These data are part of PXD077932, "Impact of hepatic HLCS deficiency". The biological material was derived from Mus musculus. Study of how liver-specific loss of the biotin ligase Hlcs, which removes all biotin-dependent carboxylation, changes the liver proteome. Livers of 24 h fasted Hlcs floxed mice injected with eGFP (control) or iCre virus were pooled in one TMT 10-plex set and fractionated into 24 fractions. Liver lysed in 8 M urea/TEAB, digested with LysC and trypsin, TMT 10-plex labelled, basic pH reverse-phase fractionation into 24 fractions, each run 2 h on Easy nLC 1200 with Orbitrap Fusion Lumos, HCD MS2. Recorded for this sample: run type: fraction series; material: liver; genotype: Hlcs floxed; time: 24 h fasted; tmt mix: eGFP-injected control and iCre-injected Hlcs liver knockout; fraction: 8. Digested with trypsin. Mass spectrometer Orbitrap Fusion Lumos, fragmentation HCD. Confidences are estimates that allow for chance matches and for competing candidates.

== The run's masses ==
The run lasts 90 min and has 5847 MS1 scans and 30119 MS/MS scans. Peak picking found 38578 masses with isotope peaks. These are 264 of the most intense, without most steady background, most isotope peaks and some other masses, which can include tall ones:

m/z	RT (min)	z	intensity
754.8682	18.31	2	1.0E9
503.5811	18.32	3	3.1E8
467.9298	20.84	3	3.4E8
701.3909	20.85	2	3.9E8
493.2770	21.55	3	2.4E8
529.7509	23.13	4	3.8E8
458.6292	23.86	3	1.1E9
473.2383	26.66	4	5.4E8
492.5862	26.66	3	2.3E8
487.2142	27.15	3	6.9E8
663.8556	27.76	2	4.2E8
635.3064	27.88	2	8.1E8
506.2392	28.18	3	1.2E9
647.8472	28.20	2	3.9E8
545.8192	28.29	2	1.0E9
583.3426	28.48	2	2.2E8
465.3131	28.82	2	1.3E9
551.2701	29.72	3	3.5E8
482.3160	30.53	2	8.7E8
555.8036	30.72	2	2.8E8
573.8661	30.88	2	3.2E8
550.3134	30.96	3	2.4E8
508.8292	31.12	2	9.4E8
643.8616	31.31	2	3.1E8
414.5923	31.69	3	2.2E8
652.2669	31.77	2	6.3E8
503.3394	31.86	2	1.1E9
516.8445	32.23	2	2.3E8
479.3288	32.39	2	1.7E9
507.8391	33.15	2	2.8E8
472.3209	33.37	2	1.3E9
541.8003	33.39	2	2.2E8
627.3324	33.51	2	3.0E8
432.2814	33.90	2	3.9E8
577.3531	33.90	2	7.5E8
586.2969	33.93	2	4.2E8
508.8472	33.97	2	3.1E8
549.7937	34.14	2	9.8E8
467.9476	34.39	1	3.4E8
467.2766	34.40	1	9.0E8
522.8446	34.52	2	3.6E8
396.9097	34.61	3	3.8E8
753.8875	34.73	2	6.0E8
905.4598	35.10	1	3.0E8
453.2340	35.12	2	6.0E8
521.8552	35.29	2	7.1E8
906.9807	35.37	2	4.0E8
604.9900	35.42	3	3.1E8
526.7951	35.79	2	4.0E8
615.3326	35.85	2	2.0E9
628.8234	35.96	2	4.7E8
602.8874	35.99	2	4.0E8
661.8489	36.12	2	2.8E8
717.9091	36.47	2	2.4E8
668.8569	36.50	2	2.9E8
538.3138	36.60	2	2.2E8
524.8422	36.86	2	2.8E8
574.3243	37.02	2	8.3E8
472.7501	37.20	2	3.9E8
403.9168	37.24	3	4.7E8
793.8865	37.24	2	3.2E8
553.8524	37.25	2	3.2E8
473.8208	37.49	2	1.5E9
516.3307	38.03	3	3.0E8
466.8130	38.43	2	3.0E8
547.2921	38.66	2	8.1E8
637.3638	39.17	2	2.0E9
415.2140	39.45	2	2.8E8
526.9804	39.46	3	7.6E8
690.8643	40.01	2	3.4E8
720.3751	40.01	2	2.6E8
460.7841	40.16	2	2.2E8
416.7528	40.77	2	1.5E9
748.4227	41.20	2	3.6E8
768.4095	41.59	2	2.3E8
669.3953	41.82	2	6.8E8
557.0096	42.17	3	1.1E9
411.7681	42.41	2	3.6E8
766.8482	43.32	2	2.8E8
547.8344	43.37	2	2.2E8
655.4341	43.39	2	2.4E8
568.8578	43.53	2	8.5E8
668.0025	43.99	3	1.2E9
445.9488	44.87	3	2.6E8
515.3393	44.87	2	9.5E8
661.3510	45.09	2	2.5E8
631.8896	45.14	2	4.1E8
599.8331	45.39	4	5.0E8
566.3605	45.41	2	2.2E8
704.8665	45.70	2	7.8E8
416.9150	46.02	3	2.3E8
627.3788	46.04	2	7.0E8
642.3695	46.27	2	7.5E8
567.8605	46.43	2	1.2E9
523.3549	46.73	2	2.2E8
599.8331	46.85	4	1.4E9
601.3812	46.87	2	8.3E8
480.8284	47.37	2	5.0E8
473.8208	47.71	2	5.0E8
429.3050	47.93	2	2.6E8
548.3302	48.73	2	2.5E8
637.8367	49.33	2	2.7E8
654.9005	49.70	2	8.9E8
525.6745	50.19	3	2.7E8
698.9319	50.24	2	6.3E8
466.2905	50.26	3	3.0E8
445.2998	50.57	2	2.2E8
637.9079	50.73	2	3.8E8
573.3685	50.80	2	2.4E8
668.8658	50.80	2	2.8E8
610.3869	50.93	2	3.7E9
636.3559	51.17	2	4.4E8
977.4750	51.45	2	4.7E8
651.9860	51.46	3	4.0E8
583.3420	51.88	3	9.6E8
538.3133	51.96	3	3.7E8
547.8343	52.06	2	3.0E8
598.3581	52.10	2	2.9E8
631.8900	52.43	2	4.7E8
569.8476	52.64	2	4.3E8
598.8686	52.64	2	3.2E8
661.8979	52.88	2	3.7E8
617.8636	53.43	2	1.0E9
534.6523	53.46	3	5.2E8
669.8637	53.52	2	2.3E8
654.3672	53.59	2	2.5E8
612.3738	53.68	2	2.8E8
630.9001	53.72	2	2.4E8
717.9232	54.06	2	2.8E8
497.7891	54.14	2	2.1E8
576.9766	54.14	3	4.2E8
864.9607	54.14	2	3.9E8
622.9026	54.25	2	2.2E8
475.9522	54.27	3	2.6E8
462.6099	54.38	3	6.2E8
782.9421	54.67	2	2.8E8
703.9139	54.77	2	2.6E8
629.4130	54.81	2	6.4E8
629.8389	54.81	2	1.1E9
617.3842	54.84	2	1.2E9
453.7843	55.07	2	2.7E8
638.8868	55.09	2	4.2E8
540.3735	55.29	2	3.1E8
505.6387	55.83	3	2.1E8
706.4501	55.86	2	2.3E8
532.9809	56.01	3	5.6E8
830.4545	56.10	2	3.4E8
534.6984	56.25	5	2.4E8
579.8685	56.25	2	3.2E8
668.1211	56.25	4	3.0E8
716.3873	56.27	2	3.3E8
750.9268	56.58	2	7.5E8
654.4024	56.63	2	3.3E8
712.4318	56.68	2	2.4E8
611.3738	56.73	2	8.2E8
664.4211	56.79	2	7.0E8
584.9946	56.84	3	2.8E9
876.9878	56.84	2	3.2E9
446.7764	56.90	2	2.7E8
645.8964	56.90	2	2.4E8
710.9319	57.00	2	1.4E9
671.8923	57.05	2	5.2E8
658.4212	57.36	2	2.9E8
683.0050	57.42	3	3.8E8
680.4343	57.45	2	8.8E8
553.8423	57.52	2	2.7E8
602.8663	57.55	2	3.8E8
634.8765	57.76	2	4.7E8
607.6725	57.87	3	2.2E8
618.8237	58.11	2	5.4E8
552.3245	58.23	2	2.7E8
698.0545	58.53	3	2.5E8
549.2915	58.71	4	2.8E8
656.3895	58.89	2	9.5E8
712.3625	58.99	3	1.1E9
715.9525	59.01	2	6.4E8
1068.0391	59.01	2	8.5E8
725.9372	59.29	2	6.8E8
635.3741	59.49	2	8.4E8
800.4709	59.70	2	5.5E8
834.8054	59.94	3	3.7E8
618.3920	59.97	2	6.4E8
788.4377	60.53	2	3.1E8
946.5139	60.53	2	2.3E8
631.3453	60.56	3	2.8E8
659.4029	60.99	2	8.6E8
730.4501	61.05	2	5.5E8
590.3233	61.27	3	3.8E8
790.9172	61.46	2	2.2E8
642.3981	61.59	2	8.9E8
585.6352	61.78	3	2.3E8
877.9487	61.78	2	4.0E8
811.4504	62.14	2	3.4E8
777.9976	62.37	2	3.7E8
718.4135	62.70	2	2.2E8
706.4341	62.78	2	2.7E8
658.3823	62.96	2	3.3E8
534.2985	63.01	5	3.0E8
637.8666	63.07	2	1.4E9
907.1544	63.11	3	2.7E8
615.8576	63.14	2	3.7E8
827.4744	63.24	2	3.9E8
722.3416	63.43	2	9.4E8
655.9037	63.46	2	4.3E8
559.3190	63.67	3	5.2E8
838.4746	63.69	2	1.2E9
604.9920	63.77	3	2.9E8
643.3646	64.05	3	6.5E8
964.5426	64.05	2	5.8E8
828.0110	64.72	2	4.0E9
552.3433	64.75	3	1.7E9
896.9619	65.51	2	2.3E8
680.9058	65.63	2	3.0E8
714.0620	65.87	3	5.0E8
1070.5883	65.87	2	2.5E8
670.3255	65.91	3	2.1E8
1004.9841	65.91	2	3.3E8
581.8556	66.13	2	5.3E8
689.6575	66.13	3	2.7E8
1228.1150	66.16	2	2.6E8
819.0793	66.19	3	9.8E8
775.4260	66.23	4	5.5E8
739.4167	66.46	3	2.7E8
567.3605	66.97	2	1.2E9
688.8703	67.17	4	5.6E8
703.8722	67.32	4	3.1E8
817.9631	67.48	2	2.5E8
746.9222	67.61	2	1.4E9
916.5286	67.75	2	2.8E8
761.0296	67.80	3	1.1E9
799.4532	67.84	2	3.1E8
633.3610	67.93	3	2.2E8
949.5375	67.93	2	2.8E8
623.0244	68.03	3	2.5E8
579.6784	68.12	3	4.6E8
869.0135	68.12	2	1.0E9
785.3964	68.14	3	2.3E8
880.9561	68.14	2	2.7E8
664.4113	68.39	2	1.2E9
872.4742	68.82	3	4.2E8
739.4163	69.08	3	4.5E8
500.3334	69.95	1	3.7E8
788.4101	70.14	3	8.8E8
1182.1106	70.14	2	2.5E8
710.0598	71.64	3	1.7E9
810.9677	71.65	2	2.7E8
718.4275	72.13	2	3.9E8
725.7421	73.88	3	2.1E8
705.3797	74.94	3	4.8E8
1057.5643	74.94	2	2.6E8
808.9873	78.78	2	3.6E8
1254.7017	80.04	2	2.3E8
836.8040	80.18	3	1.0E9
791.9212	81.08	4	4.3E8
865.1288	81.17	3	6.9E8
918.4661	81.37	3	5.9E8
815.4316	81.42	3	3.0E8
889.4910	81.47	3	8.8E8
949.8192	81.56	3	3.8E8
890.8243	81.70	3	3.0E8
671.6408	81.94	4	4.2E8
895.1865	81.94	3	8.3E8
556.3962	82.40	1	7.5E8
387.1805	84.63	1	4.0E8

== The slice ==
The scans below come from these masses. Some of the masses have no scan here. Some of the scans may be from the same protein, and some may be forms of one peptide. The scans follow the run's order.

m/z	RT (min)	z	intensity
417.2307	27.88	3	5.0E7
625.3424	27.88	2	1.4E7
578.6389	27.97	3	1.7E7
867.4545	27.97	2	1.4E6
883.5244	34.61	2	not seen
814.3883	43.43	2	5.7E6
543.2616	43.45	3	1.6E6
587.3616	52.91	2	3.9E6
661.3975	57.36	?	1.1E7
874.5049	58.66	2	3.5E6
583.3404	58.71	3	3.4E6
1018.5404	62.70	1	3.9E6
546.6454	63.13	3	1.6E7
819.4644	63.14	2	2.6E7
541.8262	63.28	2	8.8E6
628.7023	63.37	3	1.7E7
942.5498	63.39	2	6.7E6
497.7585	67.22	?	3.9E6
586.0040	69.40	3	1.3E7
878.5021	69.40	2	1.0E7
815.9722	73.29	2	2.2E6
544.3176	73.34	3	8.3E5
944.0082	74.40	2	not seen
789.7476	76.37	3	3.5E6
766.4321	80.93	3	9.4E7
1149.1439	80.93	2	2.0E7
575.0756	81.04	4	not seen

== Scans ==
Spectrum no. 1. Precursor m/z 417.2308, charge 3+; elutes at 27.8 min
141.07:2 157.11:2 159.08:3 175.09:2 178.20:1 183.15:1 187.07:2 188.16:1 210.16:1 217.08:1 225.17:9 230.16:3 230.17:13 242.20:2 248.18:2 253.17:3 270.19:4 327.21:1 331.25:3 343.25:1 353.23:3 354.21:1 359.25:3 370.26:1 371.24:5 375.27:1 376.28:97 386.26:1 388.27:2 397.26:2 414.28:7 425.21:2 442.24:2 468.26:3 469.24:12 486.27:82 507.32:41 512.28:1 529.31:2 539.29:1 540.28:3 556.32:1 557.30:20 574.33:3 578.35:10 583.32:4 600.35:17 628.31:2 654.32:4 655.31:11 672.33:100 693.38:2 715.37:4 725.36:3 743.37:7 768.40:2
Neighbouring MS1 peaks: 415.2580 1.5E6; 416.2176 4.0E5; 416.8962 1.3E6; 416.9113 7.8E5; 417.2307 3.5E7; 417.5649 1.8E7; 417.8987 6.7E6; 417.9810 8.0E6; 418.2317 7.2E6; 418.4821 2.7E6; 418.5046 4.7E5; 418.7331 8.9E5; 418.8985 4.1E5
Proposed sequence: RLTDADAMK[TMT6plex]
Chance of being right: 99%
Alternative assignments: none close
Ion assignments: y1 +K[TMT6plex] (376.28) | y2 +M (507.32) | y3 +A (578.35) | y4 +D (693.38) | b2 +RL (270.19) | b3 +T (371.24) | b4 +D (486.27) | b5 +A (557.30) | b6 +D (672.33) | b7 +A (743.37) | y1-NH3 (359.25) | b2-NH3 (253.17) | b3-H2O (353.23) | b3-NH3 (354.21) | b4-H2O (468.26) | b4-NH3 (469.24) | b5-H2O (539.29) | b5-NH3 (540.28) | b6-H2O (654.32) | b6-NH3 (655.31) | b7-H2O (725.36) | a2 (242.20) | a3 (343.25) | a5 (529.31) | a7 (715.37) | internal DA-CO (159.08) | internal DA (187.07) | internal TD (217.08) | whole tag (230.17)

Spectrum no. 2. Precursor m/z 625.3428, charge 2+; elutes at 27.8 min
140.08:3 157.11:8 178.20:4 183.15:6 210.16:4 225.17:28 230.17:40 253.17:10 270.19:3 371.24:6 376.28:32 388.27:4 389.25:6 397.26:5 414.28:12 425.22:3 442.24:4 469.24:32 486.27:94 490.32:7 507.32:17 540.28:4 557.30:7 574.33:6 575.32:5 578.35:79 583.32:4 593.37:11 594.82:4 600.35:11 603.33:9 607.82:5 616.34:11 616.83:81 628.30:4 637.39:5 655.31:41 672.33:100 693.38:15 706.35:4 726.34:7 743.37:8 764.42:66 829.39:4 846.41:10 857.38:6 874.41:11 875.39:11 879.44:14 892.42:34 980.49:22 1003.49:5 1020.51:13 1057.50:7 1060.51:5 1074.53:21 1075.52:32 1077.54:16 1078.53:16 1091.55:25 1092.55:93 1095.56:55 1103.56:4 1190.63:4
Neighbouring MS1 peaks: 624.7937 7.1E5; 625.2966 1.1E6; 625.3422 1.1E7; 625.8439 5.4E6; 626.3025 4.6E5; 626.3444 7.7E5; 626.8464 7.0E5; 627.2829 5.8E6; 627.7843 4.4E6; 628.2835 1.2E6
Same neutral mass as scan 1, at another charge and at about the same time. Recurring here: that scan's b4, b5, b6, b7, y1, y2, y3 and y4.
Proposed sequence: RLTDADAMK[TMT6plex]
Chance of being right: 99%
Alternative assignments: none close
Ion assignments: y1 +K[TMT6plex] (376.28) | y2 +M (507.32) | y3 +A (578.35) | y4 +D (693.38) | y5 +A (764.42) | y6 +D (879.44) | y7 +T (980.49) | b2 +RL (270.19) | b3 +T (371.24) | b4 +D (486.27) | b5 +A (557.30) | b6 +D (672.33) | b7 +A (743.37) | b8 +M (874.41) | b2-NH3 (253.17) | b4-NH3 (469.24) | b5-NH3 (540.28) | b6-NH3 (655.31) | b7-NH3 (726.34) | b8-NH3 (857.38) | a8 (846.41) | p-H2O++ (616.34) | p-NH3++ (616.83) | whole tag (230.17)

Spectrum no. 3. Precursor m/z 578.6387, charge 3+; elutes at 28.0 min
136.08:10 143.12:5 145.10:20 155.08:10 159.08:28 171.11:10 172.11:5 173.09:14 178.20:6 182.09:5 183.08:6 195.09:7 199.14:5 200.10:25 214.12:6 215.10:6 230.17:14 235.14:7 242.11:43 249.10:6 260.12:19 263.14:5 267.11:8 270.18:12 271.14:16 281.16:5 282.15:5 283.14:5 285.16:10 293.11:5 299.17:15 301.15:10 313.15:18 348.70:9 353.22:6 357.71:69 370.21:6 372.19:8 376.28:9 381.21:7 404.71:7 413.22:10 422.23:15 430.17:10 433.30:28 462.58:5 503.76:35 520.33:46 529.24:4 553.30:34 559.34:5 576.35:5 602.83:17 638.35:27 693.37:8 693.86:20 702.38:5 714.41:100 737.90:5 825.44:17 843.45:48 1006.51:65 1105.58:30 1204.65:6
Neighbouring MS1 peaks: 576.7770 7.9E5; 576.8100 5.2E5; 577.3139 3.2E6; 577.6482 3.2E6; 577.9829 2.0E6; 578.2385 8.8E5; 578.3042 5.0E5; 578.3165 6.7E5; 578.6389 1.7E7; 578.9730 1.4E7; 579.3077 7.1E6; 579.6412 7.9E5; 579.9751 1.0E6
Proposed sequence: SATAQAVVYEHGSGK[TMT6plex]
Chance of being right: 99%
Alternative assignments: none close
Ion assignments: y1 +K[TMT6plex] (376.28) | y2 +G (433.30) | y3 +S (520.33) | y5 +HG (714.41) | y5++ (357.71) | y6 +E (843.45) | y6++ (422.23) | y7 +Y (1006.51) | y7++ (503.76) | y8 +V (1105.58) | y8++ (553.30) | y9 +V (1204.65) | y9++ (602.83) | y10++ +A (638.35) | y11++ +Q (702.38) | y12++ +A (737.90) | b2 +SA (159.08) | b3 +T (260.12) | y4-H2O (559.34) | y5-H2O++ (348.70) | y6-H2O (825.44) | y6-H2O++ (413.22) | y11-H2O++ (693.37) | y11-NH3++ (693.86) | b3-H2O (242.11) | b4-H2O (313.15) | internal AV-CO (143.12) | internal AT-CO (145.10) | internal AT-H2O (155.08) | internal AV (171.11) | internal AQ-CO (172.11) | internal AT (173.09) | internal HG (195.09) | internal VV (199.14) | internal AQ (200.10) | internal VY-CO (235.14) | internal EH-H2O (249.10) | internal VY (263.14) | internal EH (267.11) | internal AVV (270.18) | internal AQA (271.14) | internal TAQ-H2O (283.14) | internal YE (293.11) | internal QAV (299.17) | internal TAQ (301.15) | internal AQAV (370.21) | internal ATAQ (372.19) | internal YEH (430.17) | internal VYEH (529.24) | imm. Y (136.08) | whole tag (230.17)

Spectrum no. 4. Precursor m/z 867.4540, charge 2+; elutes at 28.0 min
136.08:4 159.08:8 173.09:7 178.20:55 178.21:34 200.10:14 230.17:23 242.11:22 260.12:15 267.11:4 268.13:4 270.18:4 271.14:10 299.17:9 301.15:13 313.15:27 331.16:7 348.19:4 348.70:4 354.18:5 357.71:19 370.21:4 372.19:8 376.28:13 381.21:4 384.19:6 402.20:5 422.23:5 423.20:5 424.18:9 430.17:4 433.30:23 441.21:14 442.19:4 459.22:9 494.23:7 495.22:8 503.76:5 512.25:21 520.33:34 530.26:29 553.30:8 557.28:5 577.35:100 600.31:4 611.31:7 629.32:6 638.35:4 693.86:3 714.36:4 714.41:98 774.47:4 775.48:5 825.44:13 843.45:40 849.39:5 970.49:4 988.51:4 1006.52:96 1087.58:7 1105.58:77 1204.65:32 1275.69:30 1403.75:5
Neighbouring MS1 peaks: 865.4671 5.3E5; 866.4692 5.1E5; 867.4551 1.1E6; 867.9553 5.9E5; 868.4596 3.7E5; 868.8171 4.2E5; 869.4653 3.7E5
The same neutral mass as scan 3, at another charge and at about the same time. The peaks in common include scan 3's y5, y6, y7, y7++, y8, y8++, y9 and y10++.
Proposed sequence: SATAQAVVYEHGSGK[TMT6plex]
Chance of being right: 99%
Alternative assignments: none close
Ion assignments: y1 +K[TMT6plex] (376.28) | y2 +G (433.30) | y3 +S (520.33) | y4 +G (577.35) | y5 +H (714.41) | y6 +E (843.45) | y7 +Y (1006.52) | y7++ (503.76) | y8 +V (1105.58) | y8++ (553.30) | y9 +V (1204.65) | y10 +A (1275.69) | y10++ (638.35) | y11 +Q (1403.75) | b2 +SA (159.08) | b3 +T (260.12) | b4 +A (331.16) | b5 +Q (459.22) | b6 +A (530.26) | b7 +V (629.32) | y6-H2O (825.44) | y7-H2O (988.51) | y8-H2O (1087.58) | y11-NH3++ (693.86) | b3-H2O (242.11) | b4-H2O (313.15) | b5-H2O (441.21) | b5-NH3 (442.19) | b6-H2O (512.25) | b7-H2O (611.31) | internal AT (173.09) | internal AQ (200.10) | internal EH (267.11) | internal AVV (270.18) | internal AQA (271.14) | internal QAV (299.17) | internal TAQ (301.15) | internal AQAV (370.21) | internal ATAQ (372.19) | internal YEH (430.17) | imm. Y (136.08) | whole tag (230.17)

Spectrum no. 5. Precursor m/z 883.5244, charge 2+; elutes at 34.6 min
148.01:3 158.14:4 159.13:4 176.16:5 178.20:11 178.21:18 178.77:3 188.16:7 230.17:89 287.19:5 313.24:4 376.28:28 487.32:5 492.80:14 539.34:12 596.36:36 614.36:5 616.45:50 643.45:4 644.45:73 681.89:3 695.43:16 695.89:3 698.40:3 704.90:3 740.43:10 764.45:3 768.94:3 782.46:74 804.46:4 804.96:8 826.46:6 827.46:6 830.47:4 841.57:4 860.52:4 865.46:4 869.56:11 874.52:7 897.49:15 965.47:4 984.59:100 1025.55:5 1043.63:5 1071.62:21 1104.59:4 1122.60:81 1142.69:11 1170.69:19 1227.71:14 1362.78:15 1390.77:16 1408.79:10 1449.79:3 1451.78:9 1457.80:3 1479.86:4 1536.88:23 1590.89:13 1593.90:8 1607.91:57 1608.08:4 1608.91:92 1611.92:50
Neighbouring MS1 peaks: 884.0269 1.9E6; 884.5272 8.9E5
Proposed sequence: [TMT6plex]-GK[TMT6plex]PQDSVGYK[TMT6plex]
Chance of being right: 99%
Alternative assignments: none close
Ion assignments: y1 +K[TMT6plex] (376.28) | y2 +Y (539.34) | y3 +G (596.36) | y4 +V (695.43) | y5 +S (782.46) | y6 +D (897.49) | y7 +Q (1025.55) | y8 +P (1122.60) | y9 +K[TMT6plex] (1479.86) | y9++ (740.43) | b1 +[TMT6plex]-G (287.19) | b2 +K[TMT6plex] (644.45) | b4 +PQ (869.56) | b5 +D (984.59) | b5++ (492.80) | b6 +S (1071.62) | b7 +V (1170.69) | b8 +G (1227.71) | b8++ (614.36) | b9 +Y (1390.77) | b9++ (695.89) | y5-H2O (764.45) | y8-H2O (1104.59) | a2 (616.45) | a4 (841.57) | a6 (1043.63) | a7 (1142.69) | a9 (1362.78) | p-H2O++ (874.52) | internal K[TMT6plex]PQD (698.40) | whole tag (230.17)

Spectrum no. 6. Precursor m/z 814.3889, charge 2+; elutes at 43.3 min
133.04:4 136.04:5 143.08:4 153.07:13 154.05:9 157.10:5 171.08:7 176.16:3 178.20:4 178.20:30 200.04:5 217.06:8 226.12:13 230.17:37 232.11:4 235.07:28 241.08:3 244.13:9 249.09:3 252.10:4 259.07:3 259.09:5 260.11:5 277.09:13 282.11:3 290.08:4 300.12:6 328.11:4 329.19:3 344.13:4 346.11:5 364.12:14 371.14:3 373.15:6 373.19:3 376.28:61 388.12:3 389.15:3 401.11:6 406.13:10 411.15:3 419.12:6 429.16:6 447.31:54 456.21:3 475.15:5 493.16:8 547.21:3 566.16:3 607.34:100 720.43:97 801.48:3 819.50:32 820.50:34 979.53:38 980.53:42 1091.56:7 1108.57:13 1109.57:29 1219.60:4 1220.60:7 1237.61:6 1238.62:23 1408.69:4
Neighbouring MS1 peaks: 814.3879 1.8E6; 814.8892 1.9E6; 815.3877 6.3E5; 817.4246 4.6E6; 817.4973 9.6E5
Proposed sequence: GVSM[Oxidation]EEC[Carbamidomethyl]VLC[Carbamidomethyl]AK[TMT6plex]
Chance of being right: 99%
Alternative assignments: none close
Ion assignments: y1 +K[TMT6plex] (376.28) | y2 +A (447.31) | y3 +C[Carbamidomethyl] (607.34) | y4 +L (720.43) | y5 +V (819.50) | y6 +C[Carbamidomethyl] (979.53) | y7 +E (1108.57) | y8 +E (1237.61) | b2 +GV (157.10) | b3 +S (244.13) | y8-H2O (1219.60) | b3-H2O (226.12) | b4-H2O (373.15) | b5-CH4SO (456.21) | internal SM[Oxidation]-H2O (217.06) | internal C[Carbamidomethyl]V-CO (232.11) | internal SM[Oxidation] (235.07) | internal EE-H2O (241.08) | internal M[Oxidation]E-CO (249.09) | internal M[Oxidation]E-H2O (259.07) | internal EE (259.09) | internal C[Carbamidomethyl]V (260.11) | internal M[Oxidation]E (277.09) | internal EC[Carbamidomethyl] (290.08) | internal SM[Oxidation]E-H2O (346.11) | internal SM[Oxidation]E (364.12) | internal EC[Carbamidomethyl]V-H2O (371.14) | internal C[Carbamidomethyl]VL (373.19) | internal M[Oxidation]EE-H2O (388.12) | internal EC[Carbamidomethyl]V (389.15) | internal EEC[Carbamidomethyl]-H2O (401.11) | internal M[Oxidation]EE (406.13) | internal EEC[Carbamidomethyl] (419.12) | internal SM[Oxidation]EE (493.16) | internal M[Oxidation]EEC[Carbamidomethyl] (566.16) | imm. C(cam) (133.04) | whole tag (230.17) | y6 13C (980.53)

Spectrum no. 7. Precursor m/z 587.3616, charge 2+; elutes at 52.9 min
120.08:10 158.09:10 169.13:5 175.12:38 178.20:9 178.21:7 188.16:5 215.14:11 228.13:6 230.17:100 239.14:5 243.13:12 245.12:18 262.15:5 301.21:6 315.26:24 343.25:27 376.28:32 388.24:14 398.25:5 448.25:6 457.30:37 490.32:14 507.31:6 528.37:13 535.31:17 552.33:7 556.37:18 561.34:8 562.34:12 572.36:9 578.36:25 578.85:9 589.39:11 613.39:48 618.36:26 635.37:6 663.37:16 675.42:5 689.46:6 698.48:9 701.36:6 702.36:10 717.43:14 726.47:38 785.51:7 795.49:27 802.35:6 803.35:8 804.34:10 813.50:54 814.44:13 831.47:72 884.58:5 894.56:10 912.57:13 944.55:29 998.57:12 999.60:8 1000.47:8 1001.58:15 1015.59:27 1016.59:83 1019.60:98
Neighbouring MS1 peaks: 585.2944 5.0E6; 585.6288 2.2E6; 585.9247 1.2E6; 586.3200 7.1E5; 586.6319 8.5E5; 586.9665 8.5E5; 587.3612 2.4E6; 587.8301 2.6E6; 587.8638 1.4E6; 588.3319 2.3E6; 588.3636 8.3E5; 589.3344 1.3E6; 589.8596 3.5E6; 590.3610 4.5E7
Proposed sequence: [TMT6plex]-INVGLSVSR
Chance of being right: 99%
Alternative assignments: none close
Ion assignments: y1 +R (175.12) | y2 +S (262.15) | y4 +SV (448.25) | y5 +L (561.34) | y6 +G (618.36) | y7 +V (717.43) | y8 +N (831.47) | b1 +[TMT6plex]-I (343.25) | b2 +N (457.30) | b3 +V (556.37) | b4 +G (613.39) | b5 +L (726.47) | b6 +S (813.50) | b7 +V (912.57) | b8 +S (999.60) | y1-NH3 (158.09) | y2-NH3 (245.12) | y8-NH3 (814.44) | b6-H2O (795.49) | b7-H2O (894.56) | a1 (315.26) | a3 (528.37) | a5 (698.48) | a6 (785.51) | a7 (884.58) | p-H2O++ (578.36) | p-NH3++ (578.85) | whole tag (230.17)

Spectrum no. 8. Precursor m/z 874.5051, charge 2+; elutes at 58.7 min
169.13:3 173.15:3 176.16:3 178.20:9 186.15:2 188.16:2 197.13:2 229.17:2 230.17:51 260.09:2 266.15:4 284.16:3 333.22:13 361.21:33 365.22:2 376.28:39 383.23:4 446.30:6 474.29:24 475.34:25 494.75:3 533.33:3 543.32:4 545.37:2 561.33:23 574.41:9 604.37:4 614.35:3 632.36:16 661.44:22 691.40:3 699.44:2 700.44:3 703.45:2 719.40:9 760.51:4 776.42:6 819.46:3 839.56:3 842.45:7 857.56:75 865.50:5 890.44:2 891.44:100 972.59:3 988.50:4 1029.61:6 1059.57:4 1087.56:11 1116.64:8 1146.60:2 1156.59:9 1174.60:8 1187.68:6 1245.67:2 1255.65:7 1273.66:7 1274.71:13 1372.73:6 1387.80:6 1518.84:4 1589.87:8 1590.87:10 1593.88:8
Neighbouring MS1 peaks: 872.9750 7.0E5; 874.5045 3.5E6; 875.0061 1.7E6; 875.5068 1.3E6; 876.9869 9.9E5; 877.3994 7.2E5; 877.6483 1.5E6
Proposed sequence: [TMT6plex]-MLSASGDPVSVVK[TMT6plex]
Chance of being right: 99%
Alternative assignments: none close
Ion assignments: y1 +K[TMT6plex] (376.28) | y2 +V (475.34) | y3 +V (574.41) | y4 +S (661.44) | y5 +V (760.51) | y6 +P (857.56) | y7 +D (972.59) | y8 +G (1029.61) | y9 +S (1116.64) | y10 +A (1187.68) | y11 +S (1274.71) | y12 +L (1387.80) | b1 +[TMT6plex]-M (361.21) | b2 +L (474.29) | b3 +S (561.33) | b4 +A (632.36) | b5 +S (719.40) | b6 +G (776.42) | b7 +D (891.44) | b8 +P (988.50) | b9 +V (1087.56) | b10 +S (1174.60) | b11 +V (1273.66) | b12 +V (1372.73) | y6-H2O (839.56) | b3-H2O (543.32) | b4-H2O (614.35) | b10-H2O (1156.59) | b11-H2O (1255.65) | a1 (333.22) | a2 (446.30) | a3 (533.33) | a4 (604.37) | a5 (691.40) | a9 (1059.57) | a10 (1146.60) | a11 (1245.67) | p-H2O++ (865.50) | internal PV-CO (169.13) | internal PV (197.13) | internal SGD (260.09) | internal PVS-H2O (266.15) | internal PVS (284.16) | internal PVSV (383.23) | whole tag (230.17)

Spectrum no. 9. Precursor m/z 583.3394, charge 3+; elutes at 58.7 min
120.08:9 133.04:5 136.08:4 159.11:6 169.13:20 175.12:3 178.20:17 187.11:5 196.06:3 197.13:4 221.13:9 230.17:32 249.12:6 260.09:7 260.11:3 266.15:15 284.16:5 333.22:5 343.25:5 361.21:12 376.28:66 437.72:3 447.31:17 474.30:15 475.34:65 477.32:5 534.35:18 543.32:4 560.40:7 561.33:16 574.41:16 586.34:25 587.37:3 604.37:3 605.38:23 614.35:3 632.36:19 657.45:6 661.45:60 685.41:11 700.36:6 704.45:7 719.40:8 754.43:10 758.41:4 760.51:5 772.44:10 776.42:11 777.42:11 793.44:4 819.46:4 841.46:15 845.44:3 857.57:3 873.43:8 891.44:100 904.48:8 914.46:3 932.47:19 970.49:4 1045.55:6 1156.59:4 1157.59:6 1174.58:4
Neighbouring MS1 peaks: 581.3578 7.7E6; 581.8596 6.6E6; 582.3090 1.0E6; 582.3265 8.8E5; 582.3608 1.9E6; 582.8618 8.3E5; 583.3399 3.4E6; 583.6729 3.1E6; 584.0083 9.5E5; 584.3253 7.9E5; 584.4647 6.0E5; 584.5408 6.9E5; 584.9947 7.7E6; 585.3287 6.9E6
Same neutral mass as scan 8, in a different charge state and at about the same time. Shared peaks include scan 8's b6, b7, y1, y2, y3, y4, y5 and y6.
Proposed sequence: [TMT6plex]-MLSASGDPVSVVK[TMT6plex]
Chance of being right: 99%
Alternative assignments: none close
Ion assignments: y1 +K[TMT6plex] (376.28) | y2 +V (475.34) | y3 +V (574.41) | y4 +S (661.45) | y5 +V (760.51) | y6 +P (857.57) | b1 +[TMT6plex]-M (361.21) | b2 +L (474.30) | b3 +S (561.33) | b4 +A (632.36) | b5 +S (719.40) | b6 +G (776.42) | b7 +D (891.44) | b3-H2O (543.32) | b4-H2O (614.35) | b6-H2O (758.41) | b7-H2O (873.43) | b8-H2O (970.49) | b10-H2O (1156.59) | a1 (333.22) | a4 (604.37) | internal VS-CO (159.11) | internal PV-CO (169.13) | internal VS (187.11) | internal PV (197.13) | internal SGD (260.09) | internal PVS-H2O (266.15) | internal PVS (284.16) | whole tag (230.17) | b6 13C (777.42)

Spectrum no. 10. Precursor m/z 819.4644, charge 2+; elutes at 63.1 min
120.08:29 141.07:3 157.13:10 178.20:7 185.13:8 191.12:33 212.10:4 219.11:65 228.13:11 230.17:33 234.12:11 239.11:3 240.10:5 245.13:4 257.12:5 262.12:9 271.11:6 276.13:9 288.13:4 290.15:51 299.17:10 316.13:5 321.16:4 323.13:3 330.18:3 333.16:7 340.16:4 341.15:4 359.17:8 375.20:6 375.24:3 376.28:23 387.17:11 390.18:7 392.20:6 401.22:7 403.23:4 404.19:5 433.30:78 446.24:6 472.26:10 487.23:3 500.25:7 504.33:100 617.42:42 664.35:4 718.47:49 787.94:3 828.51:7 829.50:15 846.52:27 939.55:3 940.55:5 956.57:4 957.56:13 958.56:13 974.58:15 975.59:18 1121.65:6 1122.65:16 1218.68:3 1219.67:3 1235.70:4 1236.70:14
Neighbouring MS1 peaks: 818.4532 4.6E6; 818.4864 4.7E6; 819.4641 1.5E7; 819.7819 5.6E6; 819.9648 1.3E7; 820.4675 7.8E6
Proposed sequence: AFALNFQQTIAGK[TMT6plex]
Chance of being right: 99%
Alternative assignments: none close
Ion assignments: y1 +K[TMT6plex] (376.28) | y2 +G (433.30) | y3 +A (504.33) | y4 +I (617.42) | y5 +T (718.47) | y6 +Q (846.52) | y7 +Q (974.58) | y8 +F (1121.65) | y9 +N (1235.70) | b2 +AF (219.11) | b3 +A (290.15) | b4 +L (403.23) | b6 +NF (664.35) | y6-H2O (828.51) | y6-NH3 (829.50) | y7-H2O (956.57) | y7-NH3 (957.56) | y9-NH3 (1218.68) | b5-NH3 (500.25) | a2 (191.12) | a4 (375.24) | internal AL-CO (157.13) | internal AL (185.13) | internal LN (228.13) | internal NF-CO (234.12) | internal QQ (257.12) | internal NF (262.12) | internal FQ (276.13) | internal ALN (299.17) | internal LNF (375.20) | internal NFQ (390.18) | internal FQQ (404.19) | internal FALN (446.24) | imm. F (120.08) | whole tag (230.17) | y7-NH3 13C (958.56) | y7 13C (975.59) | y9-NH3 13C (1219.67)

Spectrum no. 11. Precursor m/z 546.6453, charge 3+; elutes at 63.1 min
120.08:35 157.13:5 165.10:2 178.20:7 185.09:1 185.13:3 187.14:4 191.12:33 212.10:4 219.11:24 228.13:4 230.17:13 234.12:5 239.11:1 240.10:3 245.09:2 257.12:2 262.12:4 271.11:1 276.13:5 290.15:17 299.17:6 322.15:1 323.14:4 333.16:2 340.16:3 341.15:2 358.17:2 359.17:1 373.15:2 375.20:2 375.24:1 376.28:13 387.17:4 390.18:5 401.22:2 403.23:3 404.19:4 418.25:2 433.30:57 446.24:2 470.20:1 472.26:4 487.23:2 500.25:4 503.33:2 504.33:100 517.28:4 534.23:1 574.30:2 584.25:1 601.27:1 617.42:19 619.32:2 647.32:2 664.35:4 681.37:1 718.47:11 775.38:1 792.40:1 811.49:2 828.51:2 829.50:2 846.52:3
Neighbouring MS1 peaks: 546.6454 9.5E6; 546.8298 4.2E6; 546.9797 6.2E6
The same neutral mass as scan 10, at another charge and at about the same time. Recurring here: that scan's b4, b6, y1, y2, y3, y4, y5 and y6.
Proposed sequence: AFALNFQQTIAGK[TMT6plex]
Chance of being right: 99%
Alternative assignments: none close
Ion assignments: y1 +K[TMT6plex] (376.28) | y2 +G (433.30) | y3 +A (504.33) | y4 +I (617.42) | y5 +T (718.47) | y6 +Q (846.52) | b2 +AF (219.11) | b3 +A (290.15) | b4 +L (403.23) | b5 +N (517.28) | b6 +F (664.35) | b7 +Q (792.40) | y6-H2O (828.51) | y6-NH3 (829.50) | b5-NH3 (500.25) | b6-NH3 (647.32) | b7-NH3 (775.38) | a2 (191.12) | a4 (375.24) | internal AL-CO (157.13) | internal AL (185.13) | internal LN (228.13) | internal NF-CO (234.12) | internal QQ (257.12) | internal NF (262.12) | internal FQ (276.13) | internal ALN (299.17) | internal QQT-H2O (340.16) | internal QQT (358.17) | internal LNF (375.20) | internal NFQ (390.18) | internal FQQ (404.19) | internal FALN (446.24) | imm. F (120.08) | whole tag (230.17)

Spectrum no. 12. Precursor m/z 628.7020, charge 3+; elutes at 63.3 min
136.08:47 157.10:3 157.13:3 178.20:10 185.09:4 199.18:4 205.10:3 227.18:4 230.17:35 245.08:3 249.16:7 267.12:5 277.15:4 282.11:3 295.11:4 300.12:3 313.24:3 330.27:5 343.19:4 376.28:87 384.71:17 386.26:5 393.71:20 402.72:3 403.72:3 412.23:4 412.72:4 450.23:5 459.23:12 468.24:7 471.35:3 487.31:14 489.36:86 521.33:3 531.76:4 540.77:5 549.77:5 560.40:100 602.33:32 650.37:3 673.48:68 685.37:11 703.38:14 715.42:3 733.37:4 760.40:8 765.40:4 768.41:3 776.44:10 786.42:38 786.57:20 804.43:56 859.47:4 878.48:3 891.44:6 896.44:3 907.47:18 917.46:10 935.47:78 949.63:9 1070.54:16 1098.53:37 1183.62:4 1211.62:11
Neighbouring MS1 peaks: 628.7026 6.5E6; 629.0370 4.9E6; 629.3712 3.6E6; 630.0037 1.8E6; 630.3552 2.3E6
Proposed sequence: K[TMT6plex]EDTTMYLLALK[TMT6plex]
Chance of being right: 98%
Alternative assignments: none close
Ion assignments: y1 +K[TMT6plex] (376.28) | y2 +L (489.36) | y3 +A (560.40) | y4 +L (673.48) | y5 +L (786.57) | y6 +Y (949.63) | b2 +K[TMT6plex]E (487.31) | b3 +D (602.33) | b4 +T (703.38) | b5 +T (804.43) | b5++ (402.72) | b6 +M (935.47) | b6++ (468.24) | b7 +Y (1098.53) | b7++ (549.77) | b8 +L (1211.62) | y2-H2O (471.35) | b4-H2O (685.37) | b4-H2O++ (343.19) | b5-H2O (786.42) | b5-H2O++ (393.71) | b6-H2O (917.46) | b6-H2O++ (459.23) | b7-H2O++ (540.77) | a1 (330.27) | a5 (776.44) | a6 (907.47) | a7 (1070.54) | a8 (1183.62) | internal LL-CO (199.18) | internal LL (227.18) | internal ED (245.08) | internal YL-CO (249.16) | internal MY-CO (267.12) | internal YL (277.15) | internal MY (295.11) | imm. Y (136.08) | whole tag (230.17)

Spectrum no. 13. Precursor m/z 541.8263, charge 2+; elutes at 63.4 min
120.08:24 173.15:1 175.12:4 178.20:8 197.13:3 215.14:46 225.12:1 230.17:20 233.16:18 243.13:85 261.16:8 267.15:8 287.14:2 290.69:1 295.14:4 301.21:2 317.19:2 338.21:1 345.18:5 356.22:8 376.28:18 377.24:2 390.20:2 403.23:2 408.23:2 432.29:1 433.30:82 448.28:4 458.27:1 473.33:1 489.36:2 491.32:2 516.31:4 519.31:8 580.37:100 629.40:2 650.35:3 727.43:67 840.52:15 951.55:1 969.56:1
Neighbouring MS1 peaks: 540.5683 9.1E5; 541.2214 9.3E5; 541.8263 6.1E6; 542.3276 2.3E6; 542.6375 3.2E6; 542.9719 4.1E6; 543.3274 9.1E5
Proposed sequence: LEIFFGK[TMT6plex]
Chance of being right: 99%
Alternative assignments: none close
Ion assignments: y1 +K[TMT6plex] (376.28) | y2 +G (433.30) | y3 +F (580.37) | y4 +F (727.43) | y5 +I (840.52) | y6 +E (969.56) | b2 +LE (243.13) | b3 +I (356.22) | b5 +FF (650.35) | y6-H2O (951.55) | b2-H2O (225.12) | b3-H2O (338.21) | a2 (215.14) | internal IF-CO (233.16) | internal IF (261.16) | internal FF-CO (267.15) | internal FF (295.14) | internal EIF (390.20) | internal IFF (408.23) | imm. F (120.08) | whole tag (230.17)

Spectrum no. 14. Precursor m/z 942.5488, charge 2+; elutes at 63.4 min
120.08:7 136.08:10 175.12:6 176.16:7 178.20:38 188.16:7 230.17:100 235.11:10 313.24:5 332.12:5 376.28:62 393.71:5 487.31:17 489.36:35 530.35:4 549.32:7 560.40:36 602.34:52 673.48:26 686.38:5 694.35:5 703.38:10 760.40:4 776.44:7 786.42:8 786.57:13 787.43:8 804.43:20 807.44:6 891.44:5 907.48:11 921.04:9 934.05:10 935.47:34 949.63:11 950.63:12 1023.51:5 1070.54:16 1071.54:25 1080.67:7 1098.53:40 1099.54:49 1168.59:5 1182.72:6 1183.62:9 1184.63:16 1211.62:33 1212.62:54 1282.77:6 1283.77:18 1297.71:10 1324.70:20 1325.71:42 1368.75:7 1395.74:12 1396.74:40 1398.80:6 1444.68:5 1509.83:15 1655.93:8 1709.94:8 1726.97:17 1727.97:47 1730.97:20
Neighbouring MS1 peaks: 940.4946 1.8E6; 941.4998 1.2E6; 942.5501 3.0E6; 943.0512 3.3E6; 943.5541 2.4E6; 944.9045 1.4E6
The same neutral mass as scan 12, at another charge and at about the same time. The peaks in common include that scan's b7, b8, y1, y2, y3, y4, y5 and y6.
Proposed sequence: K[TMT6plex]EDTTMYLLALK[TMT6plex]
Chance of being right: 95%
Alternative assignments: [TMT6plex]-KEDTTMYLLALK[TMT6plex] (prob. 5%)
Same sequence; the site is what is uncertain.
Ion assignments for the leading candidate: y1 +K[TMT6plex] (376.28) | y2 +L (489.36) | y3 +A (560.40) | y4 +L (673.48) | y5 +L (786.57) | y6 +Y (949.63) | y7 +M (1080.67) | y9 +TT (1282.77) | b2 +K[TMT6plex]E (487.31) | b3 +D (602.34) | b4 +T (703.38) | b5 +T (804.43) | b6 +M (935.47) | b7 +Y (1098.53) | b8 +L (1211.62) | b9 +L (1324.70) | b10 +A (1395.74) | b5-H2O (786.42) | a5 (776.44) | a6 (907.48) | a7 (1070.54) | a8 (1183.62) | imm. Y (136.08) | whole tag (230.17) | y6 13C (950.63) | b7 13C (1099.54)

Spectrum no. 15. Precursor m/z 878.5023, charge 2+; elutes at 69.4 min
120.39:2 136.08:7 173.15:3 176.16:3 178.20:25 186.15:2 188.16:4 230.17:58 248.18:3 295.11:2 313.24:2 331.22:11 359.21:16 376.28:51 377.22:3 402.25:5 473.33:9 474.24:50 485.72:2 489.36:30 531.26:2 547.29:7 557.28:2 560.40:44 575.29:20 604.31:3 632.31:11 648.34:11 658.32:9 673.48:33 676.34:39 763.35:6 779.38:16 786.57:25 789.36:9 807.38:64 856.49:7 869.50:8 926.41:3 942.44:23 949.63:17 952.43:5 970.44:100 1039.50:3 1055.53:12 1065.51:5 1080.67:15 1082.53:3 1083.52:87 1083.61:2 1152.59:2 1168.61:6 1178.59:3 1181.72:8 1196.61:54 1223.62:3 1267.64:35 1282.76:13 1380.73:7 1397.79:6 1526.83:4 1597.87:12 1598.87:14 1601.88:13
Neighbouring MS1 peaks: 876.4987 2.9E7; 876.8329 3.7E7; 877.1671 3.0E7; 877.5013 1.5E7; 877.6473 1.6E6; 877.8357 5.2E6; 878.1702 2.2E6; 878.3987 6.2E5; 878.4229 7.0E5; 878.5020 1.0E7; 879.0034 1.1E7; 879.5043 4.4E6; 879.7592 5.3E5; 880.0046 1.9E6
Against scan 14, this peptide measures about 128.09 Da lighter. Recurring here: that scan's y1, y2, y3, y4, y5, y6, y7 and y9. Moved by the same mass: scan 14's b2 to 359.21 (b1 here), b3 to 474.24 (b2 here), b4 to 575.29 (b3 here), b5 to 676.34 (b4 here), b6 to 807.38 (b5 here).
Proposed sequence: [TMT6plex]-EDTTMYLLALK[TMT6plex]
Chance of being right: 99%
Alternative assignments: none close
Ion assignments: y1 +K[TMT6plex] (376.28) | y2 +L (489.36) | y3 +A (560.40) | y4 +L (673.48) | y5 +L (786.57) | y6 +Y (949.63) | y7 +M (1080.67) | y8 +T (1181.72) | y9 +T (1282.76) | y10 +D (1397.79) | b1 +[TMT6plex]-E (359.21) | b2 +D (474.24) | b3 +T (575.29) | b4 +T (676.34) | b5 +M (807.38) | b6 +Y (970.44) | b7 +L (1083.52) | b8 +L (1196.61) | b9 +A (1267.64) | b10 +L (1380.73) | b3-H2O (557.28) | b4-H2O (658.32) | b5-H2O (789.36) | b6-H2O (952.43) | b7-H2O (1065.51) | b8-H2O (1178.59) | a1 (331.22) | a3 (547.29) | a4 (648.34) | a5 (779.38) | a6 (942.44) | a7 (1055.53) | a8 (1168.61) | p-H2O++ (869.50) | internal MY (295.11) | imm. Y (136.08) | whole tag (230.17)

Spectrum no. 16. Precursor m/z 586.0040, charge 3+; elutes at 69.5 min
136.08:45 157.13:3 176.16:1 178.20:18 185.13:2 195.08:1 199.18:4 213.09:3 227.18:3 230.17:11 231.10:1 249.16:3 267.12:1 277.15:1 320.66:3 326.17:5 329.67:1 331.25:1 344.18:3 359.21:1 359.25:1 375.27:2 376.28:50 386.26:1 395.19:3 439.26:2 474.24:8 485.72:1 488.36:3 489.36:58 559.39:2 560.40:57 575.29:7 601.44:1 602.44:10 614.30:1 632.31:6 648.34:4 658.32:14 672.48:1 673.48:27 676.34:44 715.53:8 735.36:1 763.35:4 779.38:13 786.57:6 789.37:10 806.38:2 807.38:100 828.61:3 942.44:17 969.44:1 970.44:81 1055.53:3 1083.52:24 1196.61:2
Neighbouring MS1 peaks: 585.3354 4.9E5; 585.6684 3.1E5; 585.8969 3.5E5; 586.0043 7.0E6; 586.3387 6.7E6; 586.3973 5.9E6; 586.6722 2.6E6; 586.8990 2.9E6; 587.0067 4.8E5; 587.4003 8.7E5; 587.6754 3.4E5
The same neutral mass as scan 15, at another charge and at about the same time. Shared peaks include scan 15's b6, b7, b8, y1, y2, y3, y4 and y5.
Proposed sequence: [TMT6plex]-EDTTMYLLALK[TMT6plex]
Chance of being right: 99%
Alternative assignments: none close
Ion assignments: y1 +K[TMT6plex] (376.28) | y2 +L (489.36) | y3 +A (560.40) | y4 +L (673.48) | y5 +L (786.57) | b1 +[TMT6plex]-E (359.21) | b2 +D (474.24) | b3 +T (575.29) | b4 +T (676.34) | b5 +M (807.38) | b6 +Y (970.44) | b7 +L (1083.52) | b8 +L (1196.61) | y1-NH3 (359.25) | b4-H2O (658.32) | b5-H2O (789.37) | a4 (648.34) | a5 (779.38) | a6 (942.44) | a7 (1055.53) | internal LA-CO (157.13) | internal LA (185.13) | internal LL-CO (199.18) | internal LL (227.18) | internal YL-CO (249.16) | internal YL (277.15) | imm. Y (136.08) | whole tag (230.17)

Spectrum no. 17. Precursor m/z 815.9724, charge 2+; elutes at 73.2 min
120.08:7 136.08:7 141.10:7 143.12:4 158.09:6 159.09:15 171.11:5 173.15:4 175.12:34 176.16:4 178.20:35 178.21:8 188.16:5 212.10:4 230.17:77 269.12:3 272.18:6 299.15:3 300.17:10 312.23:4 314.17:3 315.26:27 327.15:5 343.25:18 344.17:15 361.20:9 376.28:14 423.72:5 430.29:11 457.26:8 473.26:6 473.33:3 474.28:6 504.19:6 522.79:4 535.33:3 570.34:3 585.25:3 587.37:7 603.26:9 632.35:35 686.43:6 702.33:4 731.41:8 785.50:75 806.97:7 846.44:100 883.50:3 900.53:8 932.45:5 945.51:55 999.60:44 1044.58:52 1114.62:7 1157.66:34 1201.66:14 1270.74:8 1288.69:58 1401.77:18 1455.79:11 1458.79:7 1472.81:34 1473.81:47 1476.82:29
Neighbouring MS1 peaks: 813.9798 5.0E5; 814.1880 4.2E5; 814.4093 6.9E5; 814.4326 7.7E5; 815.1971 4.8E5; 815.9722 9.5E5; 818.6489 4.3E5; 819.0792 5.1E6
Proposed sequence: [TMT6plex]-ISSDVDVVLLWR
Chance of being right: 99%
Alternative assignments: none close
Ion assignments: y1 +R (175.12) | y2 +W (361.20) | y3 +L (474.28) | y4 +L (587.37) | y5 +V (686.43) | y6 +V (785.50) | y7 +D (900.53) | y8 +V (999.60) | y9 +D (1114.62) | y10 +S (1201.66) | y11 +S (1288.69) | b1 +[TMT6plex]-I (343.25) | b2 +S (430.29) | b4 +SD (632.35) | b5 +V (731.41) | b6 +D (846.44) | b7 +V (945.51) | b8 +V (1044.58) | b9 +L (1157.66) | b10 +L (1270.74) | y1-NH3 (158.09) | y2-NH3 (344.17) | y3-NH3 (457.26) | y4-NH3 (570.34) | y7-NH3 (883.50) | a1 (315.26) | p-H2O++ (806.97) | internal LW-CO (272.18) | internal LW (300.17) | internal VVL (312.23) | internal VDV (314.17) | imm. W (159.09) | whole tag (230.17)

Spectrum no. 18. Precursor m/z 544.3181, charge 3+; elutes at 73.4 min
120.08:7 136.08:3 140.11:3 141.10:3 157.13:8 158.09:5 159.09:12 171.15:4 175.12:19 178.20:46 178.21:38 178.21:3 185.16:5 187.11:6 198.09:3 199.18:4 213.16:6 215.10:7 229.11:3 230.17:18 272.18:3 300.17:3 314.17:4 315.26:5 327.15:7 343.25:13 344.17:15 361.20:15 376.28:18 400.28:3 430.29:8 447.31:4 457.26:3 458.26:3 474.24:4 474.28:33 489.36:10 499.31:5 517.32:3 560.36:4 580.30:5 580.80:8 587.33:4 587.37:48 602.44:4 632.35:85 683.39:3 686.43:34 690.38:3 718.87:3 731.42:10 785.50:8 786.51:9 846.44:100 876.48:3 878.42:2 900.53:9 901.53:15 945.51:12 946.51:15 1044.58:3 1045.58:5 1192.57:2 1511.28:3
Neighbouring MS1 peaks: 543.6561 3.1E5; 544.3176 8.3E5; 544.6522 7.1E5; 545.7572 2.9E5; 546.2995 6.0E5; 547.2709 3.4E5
The same neutral mass as scan 17, at another charge and at about the same time. Recurring here: that scan's b8, y1, y2, y3, y4, y5, y6 and y7.
Proposed sequence: [TMT6plex]-ISSDVDVVLLWR
Chance of being right: 99%
Alternative assignments: none close
Ion assignments: y1 +R (175.12) | y2 +W (361.20) | y3 +L (474.28) | y4 +L (587.37) | y5 +V (686.43) | y6 +V (785.50) | y7 +D (900.53) | b1 +[TMT6plex]-I (343.25) | b2 +S (430.29) | b3 +S (517.32) | b4 +D (632.35) | b5 +V (731.42) | b6 +D (846.44) | b7 +V (945.51) | b8 +V (1044.58) | y1-NH3 (158.09) | y2-NH3 (344.17) | y3-NH3 (457.26) | b3-H2O (499.31) | a1 (315.26) | internal VL-CO (185.16) | internal DV-CO (187.11) | internal VL (213.16) | internal DV (215.10) | internal LW-CO (272.18) | internal LW (300.17) | internal VDV (314.17) | imm. W (159.09) | whole tag (230.17)

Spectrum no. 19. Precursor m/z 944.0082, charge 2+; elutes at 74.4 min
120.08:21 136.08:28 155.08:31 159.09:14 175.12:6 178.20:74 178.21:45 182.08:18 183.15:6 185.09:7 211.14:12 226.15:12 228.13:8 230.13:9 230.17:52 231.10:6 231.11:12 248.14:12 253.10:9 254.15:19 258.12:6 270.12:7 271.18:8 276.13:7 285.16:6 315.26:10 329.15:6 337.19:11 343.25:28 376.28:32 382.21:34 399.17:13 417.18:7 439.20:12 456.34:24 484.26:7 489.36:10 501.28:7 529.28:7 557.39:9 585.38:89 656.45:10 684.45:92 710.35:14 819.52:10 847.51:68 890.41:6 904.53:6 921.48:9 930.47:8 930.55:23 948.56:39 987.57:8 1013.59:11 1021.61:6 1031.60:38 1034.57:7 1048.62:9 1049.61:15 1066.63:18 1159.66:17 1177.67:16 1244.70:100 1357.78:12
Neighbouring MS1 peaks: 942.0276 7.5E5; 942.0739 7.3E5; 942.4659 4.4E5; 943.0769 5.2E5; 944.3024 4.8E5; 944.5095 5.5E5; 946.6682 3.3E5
Proposed sequence: [TMT6plex]-ILEVYTTQPGVQFY
Chance of being right: 99%
Alternative assignments: none close
Ion assignments: y1 +Y (182.08) | y2 +F (329.15) | y6 (710.35) | b1 +[TMT6plex]-I (343.25) | b2 +L (456.34) | b3 +E (585.38) | b4 +V (684.45) | b5 +Y (847.51) | b6 +T (948.56) | b7 +T (1049.61) | b8 +Q (1177.67) | y3-H2O (439.20) | b6-H2O (930.55) | b7-H2O (1031.60) | b8-H2O (1159.66) | a1 (315.26) | a3 (557.39) | a4 (656.45) | a5 (819.52) | a7 (1021.61) | internal PG (155.08) | internal VQ (228.13) | internal QF-CO (248.14) | internal PGV (254.15) | internal QF (276.13) | internal GVQ (285.16) | internal QPGV (382.21) | internal PGVQF (529.28) | imm. F (120.08) | imm. Y (136.08) | whole tag (230.17)

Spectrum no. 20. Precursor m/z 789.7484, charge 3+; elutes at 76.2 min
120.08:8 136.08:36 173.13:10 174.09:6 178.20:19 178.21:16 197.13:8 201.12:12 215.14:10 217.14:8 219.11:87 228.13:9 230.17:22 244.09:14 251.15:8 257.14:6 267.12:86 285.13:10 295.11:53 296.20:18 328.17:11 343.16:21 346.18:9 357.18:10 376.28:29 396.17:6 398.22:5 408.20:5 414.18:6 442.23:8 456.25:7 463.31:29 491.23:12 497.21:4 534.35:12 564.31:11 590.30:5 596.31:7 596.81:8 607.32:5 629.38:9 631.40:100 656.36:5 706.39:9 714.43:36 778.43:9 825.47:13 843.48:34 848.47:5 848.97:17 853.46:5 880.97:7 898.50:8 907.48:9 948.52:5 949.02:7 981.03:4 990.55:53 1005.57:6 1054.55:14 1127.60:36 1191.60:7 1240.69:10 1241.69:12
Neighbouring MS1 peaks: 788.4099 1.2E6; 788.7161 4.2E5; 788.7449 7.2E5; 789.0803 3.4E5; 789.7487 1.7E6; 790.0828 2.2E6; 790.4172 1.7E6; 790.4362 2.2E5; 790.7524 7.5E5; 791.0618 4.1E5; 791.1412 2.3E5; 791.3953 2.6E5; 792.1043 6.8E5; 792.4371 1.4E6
Proposed sequence: YMLTVVQDILHFEM[Oxidation]PASK[TMT6plex]
Chance of being right: 99%
Alternative assignments: none close
Ion assignments: y1 +K[TMT6plex] (376.28) | y2 +S (463.31) | y3 +A (534.35) | y4 +P (631.40) | y5 +M[Oxidation] (778.43) | y6 +E (907.48) | y7 +F (1054.55) | y8 +H (1191.60) | y8++ (596.31) | b2 +YM (295.11) | b3 +L (408.20) | y5-CH4SO (714.43) | y6-CH4SO (843.48) | y7-CH4SO (990.55) | y8-CH4SO (1127.60) | y8-CH4SO++ (564.31) | y9-CH4SO (1240.69) | b4-H2O (491.23) | b5-H2O (590.30) | a2 (267.12) | internal MLT-H2O (328.17) | internal VQD (343.16) | internal MLT (346.18) | internal QDI (357.18) | internal HFE-H2O (396.17) | internal LHF (398.22) | internal HFE (414.18) | internal VVQD (442.23) | internal VQDI (456.25) | imm. F (120.08) | imm. Y (136.08) | whole tag (230.17) | y8++ 13C (596.81) | y9-CH4SO 13C (1241.69)

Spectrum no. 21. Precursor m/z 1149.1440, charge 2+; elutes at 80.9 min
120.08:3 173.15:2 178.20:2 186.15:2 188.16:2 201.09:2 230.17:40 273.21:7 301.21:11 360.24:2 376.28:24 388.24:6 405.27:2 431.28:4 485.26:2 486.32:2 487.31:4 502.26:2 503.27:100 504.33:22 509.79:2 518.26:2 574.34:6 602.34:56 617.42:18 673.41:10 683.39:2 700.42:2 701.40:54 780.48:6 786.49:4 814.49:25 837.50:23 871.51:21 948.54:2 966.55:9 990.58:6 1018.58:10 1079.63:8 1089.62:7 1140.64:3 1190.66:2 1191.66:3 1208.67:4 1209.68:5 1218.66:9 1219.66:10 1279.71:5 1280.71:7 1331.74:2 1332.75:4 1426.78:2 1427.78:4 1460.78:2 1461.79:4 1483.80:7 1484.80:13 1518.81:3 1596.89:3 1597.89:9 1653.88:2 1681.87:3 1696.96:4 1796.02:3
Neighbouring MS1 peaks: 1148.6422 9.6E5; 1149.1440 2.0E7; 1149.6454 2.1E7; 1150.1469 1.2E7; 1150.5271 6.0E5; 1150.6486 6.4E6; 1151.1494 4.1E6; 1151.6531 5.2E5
Proposed sequence: [TMT6plex]-ASDVVLGFAELEGYLQK[TMT6plex]
Chance of being right: 99%
Alternative assignments: none close
Ion assignments: y1 +K[TMT6plex] (376.28) | y2 +Q (504.33) | y3 +L (617.42) | y4 +Y (780.48) | y5 +G (837.50) | y6 +E (966.55) | y7 +L (1079.63) | y8 +E (1208.67) | y9 +A (1279.71) | y10 +F (1426.78) | y11 +G (1483.80) | y12 +L (1596.89) | b1 +[TMT6plex]-A (301.21) | b2 +S (388.24) | b3 +D (503.27) | b4 +V (602.34) | b5 +V (701.40) | b6 +L (814.49) | b7 +G (871.51) | b8 +F (1018.58) | b9 +A (1089.62) | b10 +E (1218.66) | b11 +L (1331.74) | b12 +E (1460.78) | y2-H2O (486.32) | y2-NH3 (487.31) | y6-H2O (948.54) | y8-H2O (1190.66) | b3-H2O (485.26) | b5-H2O (683.39) | a1 (273.21) | a2 (360.24) | a4 (574.34) | a5 (673.41) | a6 (786.49) | a8 (990.58) | p-NH3++ (1140.64) | internal AE (201.09) | imm. F (120.08) | whole tag (230.17) | y8-H2O 13C (1191.66) | y8 13C (1209.68) | b10 13C (1219.66) | y9 13C (1280.71) | b11 13C (1332.75)

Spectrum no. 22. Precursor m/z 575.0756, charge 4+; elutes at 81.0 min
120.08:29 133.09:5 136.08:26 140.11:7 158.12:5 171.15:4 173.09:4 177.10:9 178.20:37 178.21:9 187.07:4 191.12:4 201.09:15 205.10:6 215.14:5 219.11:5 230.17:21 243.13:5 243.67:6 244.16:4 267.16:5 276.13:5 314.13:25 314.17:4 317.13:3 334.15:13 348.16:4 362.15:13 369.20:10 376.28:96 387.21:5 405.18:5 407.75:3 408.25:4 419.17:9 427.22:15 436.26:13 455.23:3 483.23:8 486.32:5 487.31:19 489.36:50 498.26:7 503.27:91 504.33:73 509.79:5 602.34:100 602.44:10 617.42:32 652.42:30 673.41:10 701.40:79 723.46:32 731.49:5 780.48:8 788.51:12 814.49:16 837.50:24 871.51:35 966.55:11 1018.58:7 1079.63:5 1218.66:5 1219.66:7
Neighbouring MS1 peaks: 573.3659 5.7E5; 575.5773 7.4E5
The same neutral mass as scan 21, in a different charge state and at about the same time. Shared peaks include scan 21's b10, y1, y2, y3, y4, y5, y6 and y7.
Proposed sequence: [TMT6plex]-ASDVVLGFAELEGYLQK[TMT6plex]
Chance of being right: 99%
Alternative assignments: none close
Ion assignments: y1 +K[TMT6plex] (376.28) | y2 +Q (504.33) | y3 +L (617.42) | y4 +Y (780.48) | y5 +G (837.50) | y6 +E (966.55) | y7 +L (1079.63) | b3 +[TMT6plex]-ASD (503.27) | b4 +V (602.34) | b5 +V (701.40) | b6 +L (814.49) | b7 +G (871.51) | b8 +F (1018.58) | b10 +AE (1218.66) | y2-H2O (486.32) | y2-NH3 (487.31) | y2-NH3++ (244.16) | a5 (673.41) | internal AE-CO (173.09) | internal GF-CO (177.10) | internal EG (187.07) | internal FA-CO (191.12) | internal AE (201.09) | internal GF (205.10) | internal EL-CO (215.14) | internal FA (219.11) | internal EL (243.13) | internal GFA (276.13) | internal DVV (314.17) | internal FAE (348.16) | internal GFAE (405.18) | imm. F (120.08) | imm. Y (136.08) | whole tag (230.17) | b10 13C (1219.66)

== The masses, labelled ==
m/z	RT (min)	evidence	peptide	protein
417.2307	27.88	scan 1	RLTDADAMK[TMT6plex]	Atp5f1a
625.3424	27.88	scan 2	RLTDADAMK[TMT6plex]	Atp5f1a
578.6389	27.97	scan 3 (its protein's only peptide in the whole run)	SATAQAVVYEHGSGK[TMT6plex]	Mrps9 (rests on one peptide)
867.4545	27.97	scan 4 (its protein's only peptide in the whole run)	SATAQAVVYEHGSGK[TMT6plex]	Mrps9 (rests on one peptide)
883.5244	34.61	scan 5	[TMT6plex]-GK[TMT6plex]PQDSVGYK[TMT6plex]	Mttp
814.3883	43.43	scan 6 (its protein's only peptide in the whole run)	GVSM[Oxidation]EEC[Carbamidomethyl]VLC[Carbamidomethyl]AK[TMT6plex]	Ftcd (rests on one peptide)
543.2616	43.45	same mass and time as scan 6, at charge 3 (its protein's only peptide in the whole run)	GVSM[Oxidation]EEC[Carbamidomethyl]VLC[Carbamidomethyl]AK[TMT6plex]	Ftcd (rests on one peptide)
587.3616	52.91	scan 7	[TMT6plex]-INVGLSVSR	Atp5f1a
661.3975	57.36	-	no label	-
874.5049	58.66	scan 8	[TMT6plex]-MLSASGDPVSVVK[TMT6plex]	Mttp
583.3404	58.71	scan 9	[TMT6plex]-MLSASGDPVSVVK[TMT6plex]	Mttp
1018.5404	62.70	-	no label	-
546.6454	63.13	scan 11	AFALNFQQTIAGK[TMT6plex]	Mttp
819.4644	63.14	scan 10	AFALNFQQTIAGK[TMT6plex]	Mttp
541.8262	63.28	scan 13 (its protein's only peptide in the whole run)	LEIFFGK[TMT6plex]	Ifi35 (rests on one peptide)
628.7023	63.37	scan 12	K[TMT6plex]EDTTMYLLALK[TMT6plex]	Mttp
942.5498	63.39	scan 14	K[TMT6plex]EDTTMYLLALK[TMT6plex] (site uncertain)	Mttp
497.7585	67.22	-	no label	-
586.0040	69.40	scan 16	[TMT6plex]-EDTTMYLLALK[TMT6plex]	Mttp
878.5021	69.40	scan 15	[TMT6plex]-EDTTMYLLALK[TMT6plex]	Mttp
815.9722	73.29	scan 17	[TMT6plex]-ISSDVDVVLLWR	Mttp
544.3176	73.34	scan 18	[TMT6plex]-ISSDVDVVLLWR	Mttp
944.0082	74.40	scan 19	[TMT6plex]-ILEVYTTQPGVQFY	Galm
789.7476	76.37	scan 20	YMLTVVQDILHFEM[Oxidation]PASK[TMT6plex]	Mttp
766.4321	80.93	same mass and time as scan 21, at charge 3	[TMT6plex]-ASDVVLGFAELEGYLQK[TMT6plex]	Galm
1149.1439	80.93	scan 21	[TMT6plex]-ASDVVLGFAELEGYLQK[TMT6plex]	Galm
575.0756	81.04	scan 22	[TMT6plex]-ASDVVLGFAELEGYLQK[TMT6plex]	Galm

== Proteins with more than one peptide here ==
- Scans 1, 2 and 7: 2 peptides of ATP synthase F(1) complex subunit alpha, mitochondrial (Atp5f1a, Q03265). These scans cover residues 262-270 and 408-416 of its 553 residues.
- Scans 5, 8, 9, 10, 11, 12, 14, 15, 16, 17, 18 and 20: 7 peptides of Microsomal triglyceride transfer protein large subunit (Mttp, O08601). These scans cover residues 49-70, 237-249, 467-478, 573-590 and 716-728 of its 894 residues.
- Scans 19, 21 and 22: 2 peptides of Galactose mutarotase (Galm, Q8K157). These scans cover residues 52-68 and 268-281 of its 342 residues.